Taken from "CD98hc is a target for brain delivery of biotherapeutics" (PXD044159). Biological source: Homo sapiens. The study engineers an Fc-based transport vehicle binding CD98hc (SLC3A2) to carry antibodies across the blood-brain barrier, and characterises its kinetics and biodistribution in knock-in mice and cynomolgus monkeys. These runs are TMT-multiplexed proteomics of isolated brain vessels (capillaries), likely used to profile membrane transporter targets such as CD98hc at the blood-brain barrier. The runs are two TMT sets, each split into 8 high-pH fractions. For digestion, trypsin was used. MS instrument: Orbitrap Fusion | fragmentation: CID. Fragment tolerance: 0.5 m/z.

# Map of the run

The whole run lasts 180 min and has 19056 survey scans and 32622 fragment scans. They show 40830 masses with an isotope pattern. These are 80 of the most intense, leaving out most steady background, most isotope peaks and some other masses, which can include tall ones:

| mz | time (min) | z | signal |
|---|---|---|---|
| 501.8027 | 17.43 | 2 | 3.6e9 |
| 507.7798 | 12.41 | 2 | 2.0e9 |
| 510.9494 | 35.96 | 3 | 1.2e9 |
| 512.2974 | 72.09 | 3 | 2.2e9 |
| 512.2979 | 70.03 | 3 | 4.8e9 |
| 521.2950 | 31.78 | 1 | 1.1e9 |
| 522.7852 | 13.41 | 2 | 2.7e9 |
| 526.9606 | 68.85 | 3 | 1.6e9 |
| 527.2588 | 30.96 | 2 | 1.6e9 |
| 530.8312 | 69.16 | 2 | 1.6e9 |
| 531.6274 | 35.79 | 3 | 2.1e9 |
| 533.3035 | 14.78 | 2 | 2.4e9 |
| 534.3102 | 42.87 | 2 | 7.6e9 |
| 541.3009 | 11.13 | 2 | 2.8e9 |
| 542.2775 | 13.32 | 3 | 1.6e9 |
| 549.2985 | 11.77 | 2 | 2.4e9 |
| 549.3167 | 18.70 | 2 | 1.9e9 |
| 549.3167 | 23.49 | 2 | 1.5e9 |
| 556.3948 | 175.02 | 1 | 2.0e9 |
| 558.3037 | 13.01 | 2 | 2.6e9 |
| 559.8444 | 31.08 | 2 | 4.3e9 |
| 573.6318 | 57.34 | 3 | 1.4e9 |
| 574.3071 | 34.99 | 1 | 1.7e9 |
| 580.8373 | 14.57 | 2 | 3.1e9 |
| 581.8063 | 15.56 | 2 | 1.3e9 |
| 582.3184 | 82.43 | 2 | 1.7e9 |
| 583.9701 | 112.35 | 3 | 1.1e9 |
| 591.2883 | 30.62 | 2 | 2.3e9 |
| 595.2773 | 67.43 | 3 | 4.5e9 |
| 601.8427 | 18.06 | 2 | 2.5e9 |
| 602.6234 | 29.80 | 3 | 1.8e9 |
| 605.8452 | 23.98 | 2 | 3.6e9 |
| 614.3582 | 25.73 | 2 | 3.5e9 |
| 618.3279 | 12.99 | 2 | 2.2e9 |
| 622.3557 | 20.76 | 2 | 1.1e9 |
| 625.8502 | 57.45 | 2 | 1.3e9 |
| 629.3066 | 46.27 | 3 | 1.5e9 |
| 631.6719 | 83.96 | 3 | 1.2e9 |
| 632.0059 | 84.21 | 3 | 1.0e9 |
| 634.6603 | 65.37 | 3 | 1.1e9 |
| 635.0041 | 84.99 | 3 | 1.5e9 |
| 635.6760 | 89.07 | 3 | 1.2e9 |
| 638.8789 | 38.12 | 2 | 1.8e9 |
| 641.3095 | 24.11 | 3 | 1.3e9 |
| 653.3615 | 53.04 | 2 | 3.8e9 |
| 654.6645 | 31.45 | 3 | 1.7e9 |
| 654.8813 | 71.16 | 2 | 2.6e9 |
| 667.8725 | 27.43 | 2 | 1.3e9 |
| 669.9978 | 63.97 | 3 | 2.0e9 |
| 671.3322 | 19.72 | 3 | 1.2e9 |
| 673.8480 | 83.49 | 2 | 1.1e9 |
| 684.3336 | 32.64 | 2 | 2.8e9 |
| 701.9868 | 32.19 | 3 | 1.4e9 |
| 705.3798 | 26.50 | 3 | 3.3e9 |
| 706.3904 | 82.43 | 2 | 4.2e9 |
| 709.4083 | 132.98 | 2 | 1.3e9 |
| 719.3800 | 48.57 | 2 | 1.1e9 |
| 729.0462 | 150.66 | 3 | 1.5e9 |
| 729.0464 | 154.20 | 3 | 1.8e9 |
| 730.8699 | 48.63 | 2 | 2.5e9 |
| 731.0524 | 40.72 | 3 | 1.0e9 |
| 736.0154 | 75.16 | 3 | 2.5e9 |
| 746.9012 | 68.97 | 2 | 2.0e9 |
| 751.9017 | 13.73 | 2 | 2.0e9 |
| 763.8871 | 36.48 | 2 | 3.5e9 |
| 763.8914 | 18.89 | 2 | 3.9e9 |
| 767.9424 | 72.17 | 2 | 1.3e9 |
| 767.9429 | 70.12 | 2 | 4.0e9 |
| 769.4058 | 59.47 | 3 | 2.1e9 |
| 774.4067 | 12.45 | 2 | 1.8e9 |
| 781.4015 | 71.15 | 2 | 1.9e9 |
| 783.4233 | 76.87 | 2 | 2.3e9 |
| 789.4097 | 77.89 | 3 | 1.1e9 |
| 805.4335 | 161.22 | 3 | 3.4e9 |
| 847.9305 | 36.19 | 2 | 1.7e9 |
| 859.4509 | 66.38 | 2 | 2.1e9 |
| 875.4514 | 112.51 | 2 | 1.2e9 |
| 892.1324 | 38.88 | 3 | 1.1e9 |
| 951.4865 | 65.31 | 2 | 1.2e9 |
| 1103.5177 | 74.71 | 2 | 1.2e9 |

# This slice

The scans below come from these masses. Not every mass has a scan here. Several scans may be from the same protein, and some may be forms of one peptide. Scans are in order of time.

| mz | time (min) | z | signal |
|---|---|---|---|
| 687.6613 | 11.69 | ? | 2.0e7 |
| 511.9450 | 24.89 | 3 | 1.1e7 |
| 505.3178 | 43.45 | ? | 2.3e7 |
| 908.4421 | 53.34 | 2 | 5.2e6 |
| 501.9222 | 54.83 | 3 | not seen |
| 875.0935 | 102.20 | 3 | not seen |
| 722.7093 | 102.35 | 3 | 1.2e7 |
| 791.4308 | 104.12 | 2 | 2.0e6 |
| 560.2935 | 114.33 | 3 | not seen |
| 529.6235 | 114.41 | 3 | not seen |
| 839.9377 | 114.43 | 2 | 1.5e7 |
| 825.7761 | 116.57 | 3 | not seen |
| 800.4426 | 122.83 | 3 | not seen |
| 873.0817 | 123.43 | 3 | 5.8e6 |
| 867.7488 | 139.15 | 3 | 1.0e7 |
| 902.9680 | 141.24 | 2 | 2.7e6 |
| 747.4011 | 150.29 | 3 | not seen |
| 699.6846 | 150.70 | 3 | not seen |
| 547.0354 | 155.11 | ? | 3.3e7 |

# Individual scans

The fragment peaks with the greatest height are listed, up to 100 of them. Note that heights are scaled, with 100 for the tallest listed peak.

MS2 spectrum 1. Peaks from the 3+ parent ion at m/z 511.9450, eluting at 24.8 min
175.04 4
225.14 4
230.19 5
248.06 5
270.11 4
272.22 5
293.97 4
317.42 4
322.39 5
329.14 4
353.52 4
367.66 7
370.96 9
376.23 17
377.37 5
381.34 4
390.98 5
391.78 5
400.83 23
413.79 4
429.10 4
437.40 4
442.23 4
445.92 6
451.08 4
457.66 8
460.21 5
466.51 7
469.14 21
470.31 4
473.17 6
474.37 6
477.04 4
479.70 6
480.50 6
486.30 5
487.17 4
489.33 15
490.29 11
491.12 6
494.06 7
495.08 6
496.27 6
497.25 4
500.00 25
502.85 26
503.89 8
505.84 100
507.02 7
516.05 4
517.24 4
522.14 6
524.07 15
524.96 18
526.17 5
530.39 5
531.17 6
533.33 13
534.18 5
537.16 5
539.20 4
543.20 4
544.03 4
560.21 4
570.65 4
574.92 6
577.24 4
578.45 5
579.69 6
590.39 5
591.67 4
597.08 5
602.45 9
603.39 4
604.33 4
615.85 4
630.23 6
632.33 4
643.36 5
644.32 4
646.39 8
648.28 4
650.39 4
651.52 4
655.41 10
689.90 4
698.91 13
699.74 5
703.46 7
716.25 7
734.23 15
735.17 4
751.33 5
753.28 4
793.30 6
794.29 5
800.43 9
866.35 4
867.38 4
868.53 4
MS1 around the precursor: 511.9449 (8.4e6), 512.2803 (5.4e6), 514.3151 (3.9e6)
Annotated peaks: 376.23 is y(1) +K[+229.1629] | 489.33 is y(2) +L | 602.45 is y(3) +I | 703.46 is y(4) +T | 800.43 is y(5) +P | 400.83 is y(5)(2+) | 533.33 is y(7)(2+) +QH | 655.41 is y(9)(2+) +ED | 698.91 is y(10)(2+) +S | 225.14 is b(2) +HS | 469.14 is b(4) +ED | 734.23 is b(6) +QH | 646.39 is y(9)-H2O(2+) | 505.84 is precursor-H2O(3+) | 377.37 is y(1) M+1 | 470.31 is b(4) M+1 | 603.39 is y(3) M+1 | 735.17 is b(6) M+1
Sequences that fit:
1) HSEDQHPTILK[+229.1629] (prob. 99%)

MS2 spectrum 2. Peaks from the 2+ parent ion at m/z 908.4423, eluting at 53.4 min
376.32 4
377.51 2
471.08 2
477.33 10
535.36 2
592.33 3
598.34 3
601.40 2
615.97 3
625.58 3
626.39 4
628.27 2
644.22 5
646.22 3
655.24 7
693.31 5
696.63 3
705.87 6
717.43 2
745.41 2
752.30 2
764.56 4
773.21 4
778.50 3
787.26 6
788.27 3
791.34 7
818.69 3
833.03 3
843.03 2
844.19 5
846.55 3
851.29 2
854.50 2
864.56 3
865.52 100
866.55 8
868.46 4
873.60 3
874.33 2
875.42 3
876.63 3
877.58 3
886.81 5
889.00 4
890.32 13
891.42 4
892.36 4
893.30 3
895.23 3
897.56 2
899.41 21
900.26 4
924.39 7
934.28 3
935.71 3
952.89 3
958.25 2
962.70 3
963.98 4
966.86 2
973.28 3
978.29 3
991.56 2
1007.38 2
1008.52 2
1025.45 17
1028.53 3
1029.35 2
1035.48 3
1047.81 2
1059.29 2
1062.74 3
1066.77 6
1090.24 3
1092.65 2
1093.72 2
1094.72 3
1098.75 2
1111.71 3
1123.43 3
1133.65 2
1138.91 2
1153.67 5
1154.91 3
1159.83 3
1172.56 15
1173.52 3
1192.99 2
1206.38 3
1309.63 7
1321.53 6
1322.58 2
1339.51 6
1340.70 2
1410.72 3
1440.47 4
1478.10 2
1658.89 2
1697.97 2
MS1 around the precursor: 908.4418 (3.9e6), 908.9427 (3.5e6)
Annotated peaks: 376.32 is y(1) +K[+229.1629] | 477.33 is y(2) +T | 592.33 is y(3) +D | 693.31 is y(4) +T | 924.39 is y(6) +C[+57.0215]A | 1025.45 is y(7) +T | 1172.56 is y(8) +F | 1309.63 is y(9) +H | 1410.72 is y(10) +T | 644.22 is b(5) | 791.34 is b(6) +F | 892.36 is b(7) +T | 1123.43 is b(9) +C[+57.0215]A | 1339.51 is b(11) +TD | 1440.47 is b(12) +T | 773.21 is b(6)-H2O | 874.33 is b(7)-H2O | 1206.38 is b(10)-H2O | 1321.53 is b(11)-H2O | 899.41 is precursor-H2O(2+) | 1173.52 is y(8) M+1 | 1322.58 is b(11)-H2O M+1 | 1340.70 is b(11) M+1
Sequences that fit:
1) EIYTHFTC[+57.0215]ATDTK[+229.1629] (prob. 99%)

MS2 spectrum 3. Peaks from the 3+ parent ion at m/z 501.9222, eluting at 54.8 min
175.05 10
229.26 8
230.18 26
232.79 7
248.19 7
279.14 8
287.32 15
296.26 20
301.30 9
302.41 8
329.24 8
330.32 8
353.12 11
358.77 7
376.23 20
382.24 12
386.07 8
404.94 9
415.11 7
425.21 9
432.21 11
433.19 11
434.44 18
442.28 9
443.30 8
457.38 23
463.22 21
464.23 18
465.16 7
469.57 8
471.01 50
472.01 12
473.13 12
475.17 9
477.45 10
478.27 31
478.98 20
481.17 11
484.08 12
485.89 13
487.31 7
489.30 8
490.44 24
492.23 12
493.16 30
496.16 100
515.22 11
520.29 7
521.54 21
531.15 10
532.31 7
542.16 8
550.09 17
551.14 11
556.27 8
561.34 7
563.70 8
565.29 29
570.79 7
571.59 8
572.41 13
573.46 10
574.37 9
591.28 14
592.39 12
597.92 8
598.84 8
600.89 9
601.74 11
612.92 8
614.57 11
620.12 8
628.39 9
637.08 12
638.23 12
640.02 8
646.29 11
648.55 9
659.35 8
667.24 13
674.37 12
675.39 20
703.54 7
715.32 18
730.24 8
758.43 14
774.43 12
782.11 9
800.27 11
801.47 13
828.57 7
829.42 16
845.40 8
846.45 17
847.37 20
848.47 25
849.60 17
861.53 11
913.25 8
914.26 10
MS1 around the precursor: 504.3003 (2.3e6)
Annotated peaks: 376.23 is y(1) +K[+229.1629] | 463.22 is y(2) +S | 591.28 is y(3) +Q | 434.44 is y(5)(2+) +YI | 478.27 is y(6)(2+) +S | 279.14 is b(2) +YD | 478.98 is b(4) +EA | 550.09 is b(5) +A | 637.08 is b(6) +S | 800.27 is b(7) +Y | 913.25 is b(8) +I | 457.38 is b(8)(2+) | 496.16 is precursor-H2O(3+)
Sequences that fit:
1) YDEAASYIQSK[+229.1629] (prob. 99%)

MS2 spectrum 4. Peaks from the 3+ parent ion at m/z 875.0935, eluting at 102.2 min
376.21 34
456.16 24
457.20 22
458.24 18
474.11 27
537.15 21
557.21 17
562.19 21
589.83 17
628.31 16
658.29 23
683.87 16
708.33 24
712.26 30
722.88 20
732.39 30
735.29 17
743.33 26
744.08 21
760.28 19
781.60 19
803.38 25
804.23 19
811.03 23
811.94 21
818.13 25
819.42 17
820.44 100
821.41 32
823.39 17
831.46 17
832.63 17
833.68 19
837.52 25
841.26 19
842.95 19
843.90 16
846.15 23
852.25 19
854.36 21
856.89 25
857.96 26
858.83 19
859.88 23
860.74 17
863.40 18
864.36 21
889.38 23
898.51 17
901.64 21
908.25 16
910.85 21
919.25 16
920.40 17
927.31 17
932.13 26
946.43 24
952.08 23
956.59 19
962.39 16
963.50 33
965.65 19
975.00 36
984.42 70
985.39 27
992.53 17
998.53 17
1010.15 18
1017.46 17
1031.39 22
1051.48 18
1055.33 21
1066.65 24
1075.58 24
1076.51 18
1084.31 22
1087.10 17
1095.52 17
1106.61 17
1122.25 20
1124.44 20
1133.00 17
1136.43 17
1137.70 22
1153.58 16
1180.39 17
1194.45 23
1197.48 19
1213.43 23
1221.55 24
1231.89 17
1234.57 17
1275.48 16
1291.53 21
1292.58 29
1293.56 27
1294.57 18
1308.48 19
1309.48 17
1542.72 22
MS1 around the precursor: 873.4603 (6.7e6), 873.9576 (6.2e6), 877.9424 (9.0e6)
Annotated peaks: 376.21 is y(1) +K[+229.1629] | 562.19 is y(3) +AD | 732.39 is y(5) +GL | 803.38 is y(6) +A | 1221.55 is y(9) +C[+57.0215]EE | 1308.48 is y(10) +S | 1542.72 is y(12) +PH | 820.44 is y(13)(2+) +P | 1075.58 is y(17)(2+) | 1133.00 is y(18)(2+) +D | 474.11 is b(2) +[+229.1629]-ED | 708.33 is b(4) +SF | 984.42 is b(6) +LY | 910.85 is b(13)(2+) | 946.43 is b(14)(2+) +A | 975.00 is b(15)(2+) +G | 1031.39 is b(16)(2+) +L | 456.16 is b(2)-H2O | 985.39 is b(6) M+1 | 1309.48 is y(10) M+1
Sequences that fit:
1) [+229.1629]-EDSFLYPPHSC[+57.0215]EEAGLADK[+229.1629] (prob. 99%)

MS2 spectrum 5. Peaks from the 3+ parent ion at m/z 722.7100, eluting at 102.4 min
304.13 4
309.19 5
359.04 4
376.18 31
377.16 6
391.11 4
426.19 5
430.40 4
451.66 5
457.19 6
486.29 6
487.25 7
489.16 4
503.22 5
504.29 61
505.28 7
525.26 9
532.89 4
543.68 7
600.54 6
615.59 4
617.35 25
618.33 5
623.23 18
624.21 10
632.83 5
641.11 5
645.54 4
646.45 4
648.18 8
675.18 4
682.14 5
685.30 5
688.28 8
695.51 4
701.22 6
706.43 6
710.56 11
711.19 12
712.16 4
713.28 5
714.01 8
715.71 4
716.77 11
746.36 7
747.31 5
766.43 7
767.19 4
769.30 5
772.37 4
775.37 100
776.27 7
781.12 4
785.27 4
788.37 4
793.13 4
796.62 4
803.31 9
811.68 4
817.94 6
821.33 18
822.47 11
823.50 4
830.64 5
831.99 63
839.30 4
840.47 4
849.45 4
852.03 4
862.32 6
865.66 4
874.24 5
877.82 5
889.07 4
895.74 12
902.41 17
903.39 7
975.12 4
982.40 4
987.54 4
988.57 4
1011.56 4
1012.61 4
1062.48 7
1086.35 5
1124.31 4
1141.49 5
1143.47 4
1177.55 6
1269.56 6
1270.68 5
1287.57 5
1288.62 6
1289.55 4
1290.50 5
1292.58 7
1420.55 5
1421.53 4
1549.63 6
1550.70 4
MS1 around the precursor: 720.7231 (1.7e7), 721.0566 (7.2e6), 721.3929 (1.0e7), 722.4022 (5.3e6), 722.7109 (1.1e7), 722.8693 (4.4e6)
Annotated peaks: 376.18 is y(1) +K[+229.1629] | 504.29 is y(2) +Q | 617.35 is y(3) +I | 746.36 is y(4) +E | 632.83 is y(8)(2+) | 821.33 is y(11)(2+) +YDV | 426.19 is b(2) +[+229.1629]-PV | 525.26 is b(3) +V | 688.28 is b(4) +Y | 803.31 is b(5) +D | 902.41 is b(6) +V | 1062.48 is b(7) +C[+57.0215] | 1177.55 is b(8) +D | 1292.58 is b(9) +D | 1420.55 is b(10) +Q | 711.19 is b(10)(2+) | 1549.63 is b(11) +E | 775.37 is b(11)(2+) | 831.99 is b(12)(2+) +I | 895.74 is b(13)(2+) +Q | 487.25 is y(2)-NH3 | 716.77 is precursor-H2O(3+) | 377.16 is y(1) M+1 | 505.28 is y(2) M+1 | 618.33 is y(3) M+1 | 903.39 is b(6) M+1 | 1421.53 is b(10) M+1 | 1550.70 is b(11) M+1
Sequences that fit:
1) [+229.1629]-PVVYDVC[+57.0215]DDQEIQK[+229.1629] (prob. 99%)

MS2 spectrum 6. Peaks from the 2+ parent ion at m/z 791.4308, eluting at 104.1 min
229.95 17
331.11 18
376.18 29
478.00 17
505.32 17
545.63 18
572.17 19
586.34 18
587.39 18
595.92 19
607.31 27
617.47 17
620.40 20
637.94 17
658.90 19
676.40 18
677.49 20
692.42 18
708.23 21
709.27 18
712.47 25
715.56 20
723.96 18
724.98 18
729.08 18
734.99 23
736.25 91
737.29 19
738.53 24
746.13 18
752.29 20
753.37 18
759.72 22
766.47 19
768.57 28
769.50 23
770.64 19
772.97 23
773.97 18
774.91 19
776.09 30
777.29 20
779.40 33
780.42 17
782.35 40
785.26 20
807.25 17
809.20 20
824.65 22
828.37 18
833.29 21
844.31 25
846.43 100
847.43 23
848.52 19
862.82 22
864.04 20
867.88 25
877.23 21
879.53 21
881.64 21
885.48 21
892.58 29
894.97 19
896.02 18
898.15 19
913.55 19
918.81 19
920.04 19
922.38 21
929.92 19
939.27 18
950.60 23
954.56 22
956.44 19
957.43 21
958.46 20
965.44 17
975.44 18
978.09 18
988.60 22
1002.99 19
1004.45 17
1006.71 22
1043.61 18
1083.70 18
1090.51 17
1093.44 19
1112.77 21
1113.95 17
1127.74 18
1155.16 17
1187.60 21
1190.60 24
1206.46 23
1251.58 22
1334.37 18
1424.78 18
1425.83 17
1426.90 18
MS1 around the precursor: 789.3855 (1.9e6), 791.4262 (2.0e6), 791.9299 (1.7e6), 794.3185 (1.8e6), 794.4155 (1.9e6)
Annotated peaks: 376.18 is y(1) +K[+229.1629] | 505.32 is y(2) +E | 846.43 is y(5) +PPF | 975.44 is y(6) +E | 1251.58 is y(8) +FE | 331.11 is b(1) +[+229.1629]-T | 607.31 is b(3) +FE | 736.25 is b(4) +E | 833.29 is b(5) +P | 1206.46 is b(8) +PFE | 828.37 is y(5)-H2O | 957.43 is y(6)-H2O | 782.35 is precursor-H2O(2+) | 737.29 is b(4) M+1 | 847.43 is y(5) M+1
Sequences that fit:
1) [+229.1629]-TFEEPPFEK[+229.1629] (prob. 95%)

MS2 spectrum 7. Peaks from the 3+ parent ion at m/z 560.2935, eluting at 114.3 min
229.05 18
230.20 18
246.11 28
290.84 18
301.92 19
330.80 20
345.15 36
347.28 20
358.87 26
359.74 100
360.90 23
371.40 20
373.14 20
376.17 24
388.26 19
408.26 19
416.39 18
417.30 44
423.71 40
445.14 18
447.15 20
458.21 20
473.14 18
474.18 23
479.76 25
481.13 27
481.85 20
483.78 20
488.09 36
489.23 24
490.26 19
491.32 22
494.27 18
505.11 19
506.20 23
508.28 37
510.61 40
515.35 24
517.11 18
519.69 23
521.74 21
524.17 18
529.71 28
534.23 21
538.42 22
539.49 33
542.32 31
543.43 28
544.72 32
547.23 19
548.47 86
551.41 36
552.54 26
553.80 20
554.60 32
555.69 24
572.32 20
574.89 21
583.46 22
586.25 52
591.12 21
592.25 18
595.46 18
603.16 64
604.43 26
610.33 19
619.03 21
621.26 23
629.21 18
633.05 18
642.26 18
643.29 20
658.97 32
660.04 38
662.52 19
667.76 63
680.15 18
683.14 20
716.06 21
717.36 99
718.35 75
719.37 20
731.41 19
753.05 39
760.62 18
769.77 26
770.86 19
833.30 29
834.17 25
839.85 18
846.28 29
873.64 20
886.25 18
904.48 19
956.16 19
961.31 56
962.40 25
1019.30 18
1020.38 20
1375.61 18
Annotated peaks: 246.11 is y(2) +AR | 345.15 is y(3) +V | 508.28 is y(4) +Y | 621.26 is y(5) +L | 359.74 is y(6)(2+) +P | 833.30 is y(7) +D | 417.30 is y(7)(2+) | 481.85 is y(8)(2+) +E | 1019.30 is y(9) +G | 510.61 is y(9)(2+) | 660.04 is y(12)(2+) +LEG | 474.18 is b(2) +[+229.1629]-ML | 846.28 is b(6) | 423.71 is b(6)(2+) | 961.31 is b(7) +D | 481.13 is b(7)(2+) | 586.25 is b(9)(2+) +PL | 667.76 is b(10)(2+) +Y | 753.05 is b(12)(2+) +VA | 229.05 is y(2)-NH3 | 642.26 is b(4)-H2O | 529.71 is b(8)(2+) or y(10)-H2O(2+) | 603.16 is b(3) or y(11)(2+) | 717.36 is b(11)(2+) or b(5)
Sequences that fit:
1) [+229.1629]-MLEGGEDPLYVAR (prob. 99%)

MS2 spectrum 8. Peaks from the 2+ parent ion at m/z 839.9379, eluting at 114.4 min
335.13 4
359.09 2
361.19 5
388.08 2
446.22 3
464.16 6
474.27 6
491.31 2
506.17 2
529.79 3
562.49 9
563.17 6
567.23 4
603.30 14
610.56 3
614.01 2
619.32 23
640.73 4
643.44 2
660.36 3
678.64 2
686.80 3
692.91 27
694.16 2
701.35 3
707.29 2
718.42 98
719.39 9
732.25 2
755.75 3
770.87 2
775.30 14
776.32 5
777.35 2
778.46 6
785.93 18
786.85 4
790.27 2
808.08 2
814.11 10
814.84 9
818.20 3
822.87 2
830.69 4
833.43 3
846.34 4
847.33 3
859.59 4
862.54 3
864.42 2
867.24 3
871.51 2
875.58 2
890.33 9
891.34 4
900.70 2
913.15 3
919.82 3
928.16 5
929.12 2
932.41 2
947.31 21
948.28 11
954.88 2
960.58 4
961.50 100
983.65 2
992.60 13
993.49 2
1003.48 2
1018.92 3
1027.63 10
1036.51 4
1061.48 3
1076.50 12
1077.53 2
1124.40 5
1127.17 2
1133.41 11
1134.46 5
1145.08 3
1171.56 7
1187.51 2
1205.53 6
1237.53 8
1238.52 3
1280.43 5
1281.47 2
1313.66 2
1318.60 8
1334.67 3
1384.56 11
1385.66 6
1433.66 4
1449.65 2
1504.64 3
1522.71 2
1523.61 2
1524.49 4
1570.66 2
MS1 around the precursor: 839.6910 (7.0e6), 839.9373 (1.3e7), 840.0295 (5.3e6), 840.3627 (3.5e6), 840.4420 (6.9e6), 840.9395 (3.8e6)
The same neutral mass as scan 7, at another charge and at about the same time. Shared peaks include that scan's b(2), b(6), b(7) and y(7).
Annotated peaks: 718.42 is y(6) | 833.43 is y(7) +D | 1076.50 is y(10) +GGE | 1205.53 is y(11) +E | 1318.60 is y(12) +L | 361.19 is b(1) +[+229.1629]-M | 474.27 is b(2) +L | 603.30 is b(3) +E | 660.36 is b(4) +G | 846.34 is b(6) +GE | 961.50 is b(7) +D | 1171.56 is b(9) +PL | 1334.67 is b(10) +Y | 1433.66 is b(11) +V | 1504.64 is b(12) +A | 491.31 is y(4)-NH3 | 701.35 is y(6)-NH3 | 1187.51 is y(11)-H2O | 446.22 is a(2) | 719.39 is y(6) M+1 | 1077.53 is y(10) M+1
Sequences that fit:
1) [+229.1629]-MLEGGEDPLYVAR (prob. 99%)

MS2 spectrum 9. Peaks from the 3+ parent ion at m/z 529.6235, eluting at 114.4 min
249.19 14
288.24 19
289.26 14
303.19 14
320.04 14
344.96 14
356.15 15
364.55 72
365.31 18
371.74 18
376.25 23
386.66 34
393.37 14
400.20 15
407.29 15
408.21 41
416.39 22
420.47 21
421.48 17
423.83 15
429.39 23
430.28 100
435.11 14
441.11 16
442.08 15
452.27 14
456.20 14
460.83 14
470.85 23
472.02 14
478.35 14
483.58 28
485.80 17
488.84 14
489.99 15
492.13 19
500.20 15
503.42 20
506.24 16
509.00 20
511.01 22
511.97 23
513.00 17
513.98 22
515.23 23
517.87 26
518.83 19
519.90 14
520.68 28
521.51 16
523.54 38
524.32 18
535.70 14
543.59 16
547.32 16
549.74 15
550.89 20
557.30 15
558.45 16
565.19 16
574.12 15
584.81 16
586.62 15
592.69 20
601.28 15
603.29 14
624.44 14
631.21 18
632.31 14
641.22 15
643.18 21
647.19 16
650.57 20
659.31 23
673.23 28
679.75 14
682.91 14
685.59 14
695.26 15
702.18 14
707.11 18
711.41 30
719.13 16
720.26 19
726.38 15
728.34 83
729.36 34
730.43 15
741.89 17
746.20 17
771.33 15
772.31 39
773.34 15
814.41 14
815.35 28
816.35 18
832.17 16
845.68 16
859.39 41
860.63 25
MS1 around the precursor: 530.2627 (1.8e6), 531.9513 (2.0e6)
Annotated peaks: 631.21 is y(5) | 728.34 is y(6) +P | 364.55 is y(6)(2+) | 815.35 is y(7) +S | 408.21 is y(7)(2+) | 515.23 is y(9)(2+) +DV | 673.23 is b(4) | 772.31 is b(5) +V | 386.66 is b(5)(2+) | 859.39 is b(6) +S | 430.28 is b(6)(2+) | 523.54 is precursor-H2O(3+) | 729.36 is y(6) M+1 | 773.34 is b(5) M+1 | 816.35 is y(7) M+1
Sequences that fit:
1) [+229.1629]-NLTDVSPDLDIR (prob. 95%)

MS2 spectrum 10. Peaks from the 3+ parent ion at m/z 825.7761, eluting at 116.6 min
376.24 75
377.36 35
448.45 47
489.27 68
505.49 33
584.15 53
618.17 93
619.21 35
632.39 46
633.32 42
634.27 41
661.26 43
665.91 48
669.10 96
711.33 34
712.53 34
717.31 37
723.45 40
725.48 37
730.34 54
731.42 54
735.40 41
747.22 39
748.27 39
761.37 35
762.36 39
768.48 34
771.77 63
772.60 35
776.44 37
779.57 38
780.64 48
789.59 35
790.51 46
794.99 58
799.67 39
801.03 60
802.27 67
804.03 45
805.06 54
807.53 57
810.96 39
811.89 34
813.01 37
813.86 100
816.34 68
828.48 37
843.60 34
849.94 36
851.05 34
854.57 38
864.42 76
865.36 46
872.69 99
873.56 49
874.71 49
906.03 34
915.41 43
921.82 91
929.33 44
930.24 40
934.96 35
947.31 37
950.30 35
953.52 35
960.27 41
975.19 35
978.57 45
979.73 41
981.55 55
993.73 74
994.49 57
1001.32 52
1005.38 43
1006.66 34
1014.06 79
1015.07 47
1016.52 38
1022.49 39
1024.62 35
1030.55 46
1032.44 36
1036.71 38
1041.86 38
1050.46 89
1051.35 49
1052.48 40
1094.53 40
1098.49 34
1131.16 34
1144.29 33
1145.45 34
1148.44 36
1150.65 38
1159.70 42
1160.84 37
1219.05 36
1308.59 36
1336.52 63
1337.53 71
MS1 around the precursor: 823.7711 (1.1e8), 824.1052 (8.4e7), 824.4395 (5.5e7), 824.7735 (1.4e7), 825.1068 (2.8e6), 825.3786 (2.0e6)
Annotated peaks: 376.24 is y(1) +K[+229.1629] | 489.27 is y(2) +L | 731.42 is y(4) +LE | 915.41 is y(6) +LA | 1016.52 is y(7) +T | 1308.59 is y(9) +YE | 723.45 is y(10)(2+) +H | 584.15 is b(9)(2+) | 665.91 is b(10)(2+) +Y | 730.34 is b(11)(2+) +E | 1050.46 is b(17)(2+) | 618.17 is b(4) or y(3) | 929.33 is b(15)(2+) or y(14)(2+)
Sequences that fit:
1) [+229.1629]-EDGSGQQVHYETLALELK[+229.1629] (prob. 99%)

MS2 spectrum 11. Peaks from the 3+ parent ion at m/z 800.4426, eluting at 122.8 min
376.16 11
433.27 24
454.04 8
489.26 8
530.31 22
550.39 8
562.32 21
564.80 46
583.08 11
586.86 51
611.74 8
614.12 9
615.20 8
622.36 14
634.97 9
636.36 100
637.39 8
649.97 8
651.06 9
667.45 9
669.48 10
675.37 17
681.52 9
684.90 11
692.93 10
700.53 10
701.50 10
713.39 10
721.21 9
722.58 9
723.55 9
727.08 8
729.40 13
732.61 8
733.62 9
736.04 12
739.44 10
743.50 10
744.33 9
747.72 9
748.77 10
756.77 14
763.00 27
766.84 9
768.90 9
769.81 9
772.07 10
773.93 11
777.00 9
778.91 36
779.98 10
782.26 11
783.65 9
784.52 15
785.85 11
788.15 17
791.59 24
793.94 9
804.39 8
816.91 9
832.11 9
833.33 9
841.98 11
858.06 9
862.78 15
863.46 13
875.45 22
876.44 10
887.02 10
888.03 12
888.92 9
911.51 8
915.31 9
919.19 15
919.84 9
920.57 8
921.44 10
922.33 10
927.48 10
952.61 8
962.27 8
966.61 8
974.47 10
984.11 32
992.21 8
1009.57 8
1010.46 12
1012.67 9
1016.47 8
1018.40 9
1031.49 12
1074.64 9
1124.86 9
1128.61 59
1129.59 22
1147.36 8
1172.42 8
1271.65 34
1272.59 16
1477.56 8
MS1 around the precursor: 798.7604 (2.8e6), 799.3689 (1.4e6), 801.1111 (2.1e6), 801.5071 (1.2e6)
Annotated peaks: 376.16 is y(1) +K[+229.1629] | 433.27 is y(2) +G | 562.32 is y(3) +E | 675.37 is y(4) +L | 804.39 is y(5) +E | 875.45 is y(6) +A | 974.47 is y(7) +V | 1128.61 is y(9) +PG | 564.80 is y(9)(2+) | 921.44 is y(16)(2+) | 586.86 is b(9)(2+) | 1271.65 is b(10) +V | 636.36 is b(10)(2+) | 684.90 is b(11)(2+) +P | 713.39 is b(12)(2+) +G | 763.00 is b(13)(2+) +V | 984.11 is b(17)(2+) | 1012.67 is b(18)(2+) +G | 530.31 is a(3) or b(8)(2+) | 1031.49 is y(8) or a(8) | 876.44 is y(6) M+1 | 1129.59 is y(9) M+1 | 1272.59 is b(10) M+1
Sequences that fit:
1) [+229.1629]-GRDTEAAELVPGVAELEGK[+229.1629] (prob. 99%)

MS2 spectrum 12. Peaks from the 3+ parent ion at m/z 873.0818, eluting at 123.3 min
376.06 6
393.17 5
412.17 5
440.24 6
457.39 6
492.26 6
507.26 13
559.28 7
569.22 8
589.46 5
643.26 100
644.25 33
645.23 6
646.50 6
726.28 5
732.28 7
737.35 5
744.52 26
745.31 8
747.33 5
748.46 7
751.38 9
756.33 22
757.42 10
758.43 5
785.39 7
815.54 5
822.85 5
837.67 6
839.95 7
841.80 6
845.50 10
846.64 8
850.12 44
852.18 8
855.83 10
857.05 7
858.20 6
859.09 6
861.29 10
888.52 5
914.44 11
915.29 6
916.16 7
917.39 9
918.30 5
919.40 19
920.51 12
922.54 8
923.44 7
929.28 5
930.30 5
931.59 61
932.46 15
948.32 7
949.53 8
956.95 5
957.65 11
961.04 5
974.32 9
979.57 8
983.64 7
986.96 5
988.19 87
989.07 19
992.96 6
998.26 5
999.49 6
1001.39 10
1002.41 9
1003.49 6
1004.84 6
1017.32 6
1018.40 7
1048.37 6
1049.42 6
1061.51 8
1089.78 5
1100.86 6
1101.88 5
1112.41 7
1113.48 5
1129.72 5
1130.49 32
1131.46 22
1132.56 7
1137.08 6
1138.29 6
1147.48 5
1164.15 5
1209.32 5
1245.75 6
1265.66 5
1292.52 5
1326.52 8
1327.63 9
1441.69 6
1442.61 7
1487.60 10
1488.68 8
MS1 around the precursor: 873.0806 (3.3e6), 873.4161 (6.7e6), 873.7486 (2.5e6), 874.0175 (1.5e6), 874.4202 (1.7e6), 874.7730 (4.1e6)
Annotated peaks: 643.26 is y(5) | 756.33 is y(6) +L | 919.40 is y(7) +Y | 1048.37 is y(8) +E | 1487.60 is y(12) | 744.52 is y(12)(2+) | 852.18 is y(14)(2+) +SE | 393.17 is b(1) +[+229.1629]-Y | 507.26 is b(2) +N | 751.38 is b(4) +PM[+15.9949] | 914.44 is b(5) +Y | 1001.39 is b(6) +S | 1130.49 is b(7) +E | 1326.52 is b(9) +PV | 1441.69 is b(10) +D | 850.12 is b(12)(2+) +QE | 931.59 is b(13)(2+) +Y | 988.19 is b(14)(2+) +L | 1112.41 is b(7)-H2O | 644.25 is y(5) M+1 | 757.42 is y(6) M+1 | 915.29 is b(5) M+1 | 920.51 is y(7) M+1 | 1131.46 is b(7) M+1 | 1488.68 is y(12) M+1
Sequences that fit:
1) [+229.1629]-YNPM[+15.9949]YSEPVDQEYLPEELR (prob. 99%)

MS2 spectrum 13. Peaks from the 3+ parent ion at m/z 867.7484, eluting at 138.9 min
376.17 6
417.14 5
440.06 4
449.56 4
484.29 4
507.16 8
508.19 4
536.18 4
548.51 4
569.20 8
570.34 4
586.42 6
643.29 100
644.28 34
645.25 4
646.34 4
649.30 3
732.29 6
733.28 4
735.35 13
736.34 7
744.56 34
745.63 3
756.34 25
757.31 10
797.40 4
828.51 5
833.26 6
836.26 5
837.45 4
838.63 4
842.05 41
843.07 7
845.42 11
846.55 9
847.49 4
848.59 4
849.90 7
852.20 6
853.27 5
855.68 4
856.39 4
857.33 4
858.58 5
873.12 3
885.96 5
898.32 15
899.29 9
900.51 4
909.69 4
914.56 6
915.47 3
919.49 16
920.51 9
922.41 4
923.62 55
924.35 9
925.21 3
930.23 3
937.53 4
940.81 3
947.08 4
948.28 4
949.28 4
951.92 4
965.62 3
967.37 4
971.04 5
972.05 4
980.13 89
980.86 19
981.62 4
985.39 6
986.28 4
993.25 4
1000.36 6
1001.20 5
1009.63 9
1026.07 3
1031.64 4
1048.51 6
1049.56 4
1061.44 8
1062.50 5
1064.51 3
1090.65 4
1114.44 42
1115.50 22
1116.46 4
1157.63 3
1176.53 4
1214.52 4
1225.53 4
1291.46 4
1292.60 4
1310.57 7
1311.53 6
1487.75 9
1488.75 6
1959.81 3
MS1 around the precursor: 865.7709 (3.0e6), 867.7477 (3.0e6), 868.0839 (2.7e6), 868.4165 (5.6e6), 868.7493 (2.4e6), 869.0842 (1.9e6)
Compared with scan 12, the neutral mass is about 16.00 Da lighter. The peaks in common include that scan's b(2), y(5), y(6), y(7), y(8), y(12) and y(12)(2+). Moved by the same mass: that scan's b(4) to 735.35, b(5) to 898.32, b(6) to 985.39, b(7) to 1114.44, b(9) to 1310.57.
Annotated peaks: 417.14 is y(3) +ELR | 643.29 is y(5) +PE | 756.34 is y(6) +L | 919.49 is y(7) +Y | 1048.51 is y(8) +E | 1176.53 is y(9) +Q | 646.34 is y(10)(2+) +D | 1487.75 is y(12) +PV | 744.56 is y(12)(2+) | 507.16 is b(2) +[+229.1629]-YN | 735.35 is b(4) +PM | 898.32 is b(5) +Y | 985.39 is b(6) +S | 1114.44 is b(7) +E | 1310.57 is b(9) +PV | 842.05 is b(12)(2+) +DQE | 923.62 is b(13)(2+) +Y | 980.13 is b(14)(2+) +L | 1157.63 is b(17)(2+) +PEE | 967.37 is b(6)-H2O | 1292.60 is b(9)-H2O | 644.28 is y(5) M+1 | 736.34 is b(4) M+1 | 757.31 is y(6) M+1 | 899.29 is b(5) M+1 | 920.51 is y(7) M+1 | 986.28 is b(6) M+1 | 1049.56 is y(8) M+1 | 1115.50 is b(7) M+1 | 1311.53 is b(9) M+1 | 1488.75 is y(12) M+1
Sequences that fit:
1) [+229.1629]-YNPMYSEPVDQEYLPEELR (prob. 99%)

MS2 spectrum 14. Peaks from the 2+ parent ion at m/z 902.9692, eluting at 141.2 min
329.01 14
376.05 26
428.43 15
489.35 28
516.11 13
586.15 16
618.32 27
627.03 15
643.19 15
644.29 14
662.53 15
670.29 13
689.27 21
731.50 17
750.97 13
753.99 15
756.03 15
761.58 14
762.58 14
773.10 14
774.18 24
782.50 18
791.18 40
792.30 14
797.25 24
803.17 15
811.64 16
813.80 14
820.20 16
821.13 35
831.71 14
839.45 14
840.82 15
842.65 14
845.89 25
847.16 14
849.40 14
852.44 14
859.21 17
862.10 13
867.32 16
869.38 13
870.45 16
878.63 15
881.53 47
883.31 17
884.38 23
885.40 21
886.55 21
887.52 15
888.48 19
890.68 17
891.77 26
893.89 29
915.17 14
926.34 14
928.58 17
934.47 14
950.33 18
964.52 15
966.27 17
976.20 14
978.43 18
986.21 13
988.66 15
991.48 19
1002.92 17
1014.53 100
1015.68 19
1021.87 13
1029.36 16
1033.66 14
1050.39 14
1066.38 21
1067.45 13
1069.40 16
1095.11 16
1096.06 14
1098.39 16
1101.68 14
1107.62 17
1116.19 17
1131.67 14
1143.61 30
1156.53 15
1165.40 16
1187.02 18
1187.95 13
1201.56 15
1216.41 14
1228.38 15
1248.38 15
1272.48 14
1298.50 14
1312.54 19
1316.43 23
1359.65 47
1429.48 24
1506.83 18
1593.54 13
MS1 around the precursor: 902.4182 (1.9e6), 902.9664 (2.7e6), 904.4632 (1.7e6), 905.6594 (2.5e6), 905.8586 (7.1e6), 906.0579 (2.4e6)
Annotated peaks: 376.05 is y(1) +K[+229.1629] | 489.35 is y(2) +I | 618.32 is y(3) +E | 731.50 is y(4) +L | 1014.53 is y(6) +PW | 1143.61 is y(7) +E | 1272.48 is y(8) +E | 1359.65 is y(9) +S | 1506.83 is y(10) +F | 753.99 is y(10)(2+) | 845.89 is y(12)(2+) +PS | 791.18 is b(7) | 888.48 is b(8) +P | 1316.43 is b(11) +WLE | 1429.48 is b(12) +I | 516.11 is b(5)-NH3 | 774.18 is b(7)-NH3 | 1298.50 is b(11)-H2O | 893.89 is precursor-H2O(2+) | 792.30 is b(7) M+1 | 1015.68 is y(6) M+1
Sequences that fit:
1) NPSFSEEPWLEIK[+229.1629] (prob. 99%)

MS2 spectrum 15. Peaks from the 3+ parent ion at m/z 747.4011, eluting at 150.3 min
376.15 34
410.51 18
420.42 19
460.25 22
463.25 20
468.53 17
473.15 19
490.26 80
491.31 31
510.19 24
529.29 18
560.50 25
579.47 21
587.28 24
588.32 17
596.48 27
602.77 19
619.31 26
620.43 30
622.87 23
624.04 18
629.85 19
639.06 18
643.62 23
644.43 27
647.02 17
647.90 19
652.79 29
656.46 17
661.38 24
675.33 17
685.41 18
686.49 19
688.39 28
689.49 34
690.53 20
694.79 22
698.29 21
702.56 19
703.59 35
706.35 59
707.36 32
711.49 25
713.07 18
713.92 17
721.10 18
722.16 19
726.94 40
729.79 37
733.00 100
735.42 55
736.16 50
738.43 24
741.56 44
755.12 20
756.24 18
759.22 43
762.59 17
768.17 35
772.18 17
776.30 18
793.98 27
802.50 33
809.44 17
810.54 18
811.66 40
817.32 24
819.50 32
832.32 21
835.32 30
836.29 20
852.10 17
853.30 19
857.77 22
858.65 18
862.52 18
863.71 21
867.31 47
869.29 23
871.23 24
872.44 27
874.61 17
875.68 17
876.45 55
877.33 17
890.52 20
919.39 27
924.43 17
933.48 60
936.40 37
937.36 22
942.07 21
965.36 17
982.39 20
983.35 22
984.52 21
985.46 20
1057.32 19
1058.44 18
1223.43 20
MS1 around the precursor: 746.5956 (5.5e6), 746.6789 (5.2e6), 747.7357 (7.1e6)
Annotated peaks: 376.15 is y(1) +K[+229.1629] | 490.26 is y(2) +N | 619.31 is y(3) +E | 706.35 is y(4) +S | 835.32 is y(5) +E | 936.40 is y(6) +T | 810.54 is y(12)(2+) | 596.48 is b(10)(2+) | 652.79 is b(11)(2+) +I | 703.59 is b(12)(2+) +T | 768.17 is b(13)(2+) +E | 811.66 is b(14)(2+) +S | 876.45 is b(15)(2+) +E | 817.32 is y(5)-H2O | 919.39 is y(6)-NH3 | 741.56 is precursor-H2O(3+) | 491.31 is y(2) M+1 | 707.36 is y(4) M+1 | 836.29 is y(5) M+1 | 937.36 is y(6) M+1
Sequences that fit:
1) IQHLEQLLESITESENK[+229.1629] (prob. 99%)

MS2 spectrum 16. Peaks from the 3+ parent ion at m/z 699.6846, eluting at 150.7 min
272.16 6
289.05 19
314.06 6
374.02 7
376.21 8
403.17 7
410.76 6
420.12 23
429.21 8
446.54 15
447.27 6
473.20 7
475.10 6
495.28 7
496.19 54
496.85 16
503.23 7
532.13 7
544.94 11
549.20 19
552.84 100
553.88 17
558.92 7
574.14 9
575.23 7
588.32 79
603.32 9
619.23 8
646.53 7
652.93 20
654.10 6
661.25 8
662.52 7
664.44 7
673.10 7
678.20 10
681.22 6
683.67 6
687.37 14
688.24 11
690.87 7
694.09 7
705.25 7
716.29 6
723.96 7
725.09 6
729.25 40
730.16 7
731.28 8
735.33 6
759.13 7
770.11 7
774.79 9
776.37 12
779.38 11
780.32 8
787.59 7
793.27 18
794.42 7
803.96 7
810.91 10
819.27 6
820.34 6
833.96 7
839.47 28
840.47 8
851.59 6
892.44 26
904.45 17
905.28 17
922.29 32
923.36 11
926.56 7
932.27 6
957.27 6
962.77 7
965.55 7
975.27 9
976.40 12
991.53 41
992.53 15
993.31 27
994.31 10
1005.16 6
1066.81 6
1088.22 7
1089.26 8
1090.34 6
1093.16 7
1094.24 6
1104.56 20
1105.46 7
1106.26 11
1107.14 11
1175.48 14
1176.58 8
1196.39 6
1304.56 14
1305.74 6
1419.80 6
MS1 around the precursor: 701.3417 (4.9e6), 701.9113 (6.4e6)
Annotated peaks: 289.05 is y(2) +NR | 420.12 is y(3) +M | 549.20 is y(4) +E | 678.20 is y(5) +E | 793.27 is y(6) +D | 922.29 is y(7) +E | 993.31 is y(8) +A | 1106.26 is y(9) +L | 603.32 is y(10)(2+) +V | 664.44 is b(4) | 779.38 is b(5) +D | 892.44 is b(6) +L | 991.53 is b(7) +V | 496.19 is b(7)(2+) | 1104.56 is b(8) +L | 552.84 is b(8)(2+) | 1175.48 is b(9) +A | 588.32 is b(9)(2+) | 1304.56 is b(10) +E | 652.93 is b(10)(2+) | 1419.80 is b(11) +D | 774.79 is b(12)(2+) +E | 839.47 is b(13)(2+) +E | 532.13 is y(4)-NH3 | 975.27 is y(8)-H2O | 473.20 is a(3) | 905.28 is y(7)-NH3 or b(14)(2+) | 794.42 is y(6) M+1 | 923.36 is y(7) M+1 | 992.53 is b(7) M+1 | 994.31 is y(8) M+1 | 1105.46 is b(8) M+1 | 1176.58 is b(9) M+1 | 1305.74 is b(10) M+1
Sequences that fit:
1) [+229.1629]-LSAYDLVLAEDEEMNR (prob. 99%)

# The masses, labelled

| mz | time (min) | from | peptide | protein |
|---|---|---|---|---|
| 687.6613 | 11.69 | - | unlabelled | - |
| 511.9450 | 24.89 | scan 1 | HSEDQHPTILK[+229.1629] | SYNE2 |
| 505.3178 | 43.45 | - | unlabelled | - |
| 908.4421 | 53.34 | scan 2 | EIYTHFTC[+57.0215]ATDTK[+229.1629] | GNAI2 (or a close relative) |
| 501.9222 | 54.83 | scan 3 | YDEAASYIQSK[+229.1629] | GNAI2 |
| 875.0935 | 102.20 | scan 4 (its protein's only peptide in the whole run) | [+229.1629]-EDSFLYPPHSC[+57.0215]EEAGLADK[+229.1629] | MPDZ (rests on one peptide) |
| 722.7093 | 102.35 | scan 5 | [+229.1629]-PVVYDVC[+57.0215]DDQEIQK[+229.1629] | SYNE2 |
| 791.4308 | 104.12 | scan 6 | [+229.1629]-TFEEPPFEK[+229.1629] | SYNE2 |
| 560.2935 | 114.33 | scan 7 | [+229.1629]-MLEGGEDPLYVAR | WRNIP1 |
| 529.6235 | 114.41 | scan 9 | [+229.1629]-NLTDVSPDLDIR | SYNE2 |
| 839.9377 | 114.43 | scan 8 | [+229.1629]-MLEGGEDPLYVAR | WRNIP1 |
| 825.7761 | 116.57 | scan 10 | [+229.1629]-EDGSGQQVHYETLALELK[+229.1629] | SYNE2 |
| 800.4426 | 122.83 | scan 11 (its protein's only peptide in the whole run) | [+229.1629]-GRDTEAAELVPGVAELEGK[+229.1629] | PRX (rests on one peptide) |
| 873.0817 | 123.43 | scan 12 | [+229.1629]-YNPM[+15.9949]YSEPVDQEYLPEELR | WRNIP1 |
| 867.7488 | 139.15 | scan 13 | [+229.1629]-YNPMYSEPVDQEYLPEELR | WRNIP1 |
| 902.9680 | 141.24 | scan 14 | NPSFSEEPWLEIK[+229.1629] | SYNE2 |
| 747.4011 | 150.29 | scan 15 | IQHLEQLLESITESENK[+229.1629] | SYNE2 |
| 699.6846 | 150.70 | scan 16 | [+229.1629]-LSAYDLVLAEDEEMNR | GNAI2 |
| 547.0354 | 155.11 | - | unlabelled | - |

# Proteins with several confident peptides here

- Scans 1, 5, 6, 9, 10, 14 and 15: 7 peptides of Nesprin-2 (SYNE2, Q8WXH0). These scans cover residues 836-847, 1610-1618, 2215-2227, 4337-4347, 4559-4576, 5162-5178 and 6048-6061 of its 6885 residues.
- Scans 2, 3 and 16: 3 peptides of Guanine nucleotide-binding protein G(i) subunit alpha-2 (GNAI2, P04899). These scans cover residues 228-243, 297-307 and 319-331 of its 355 residues. 1 of the peptides could also come from a close relative.
- Scans 7, 8, 12 and 13: 2 peptides of ATPase WRNIP1 (WRNIP1, Q96S55). These scans cover residues 525-537 and 637-655 of its 665 residues.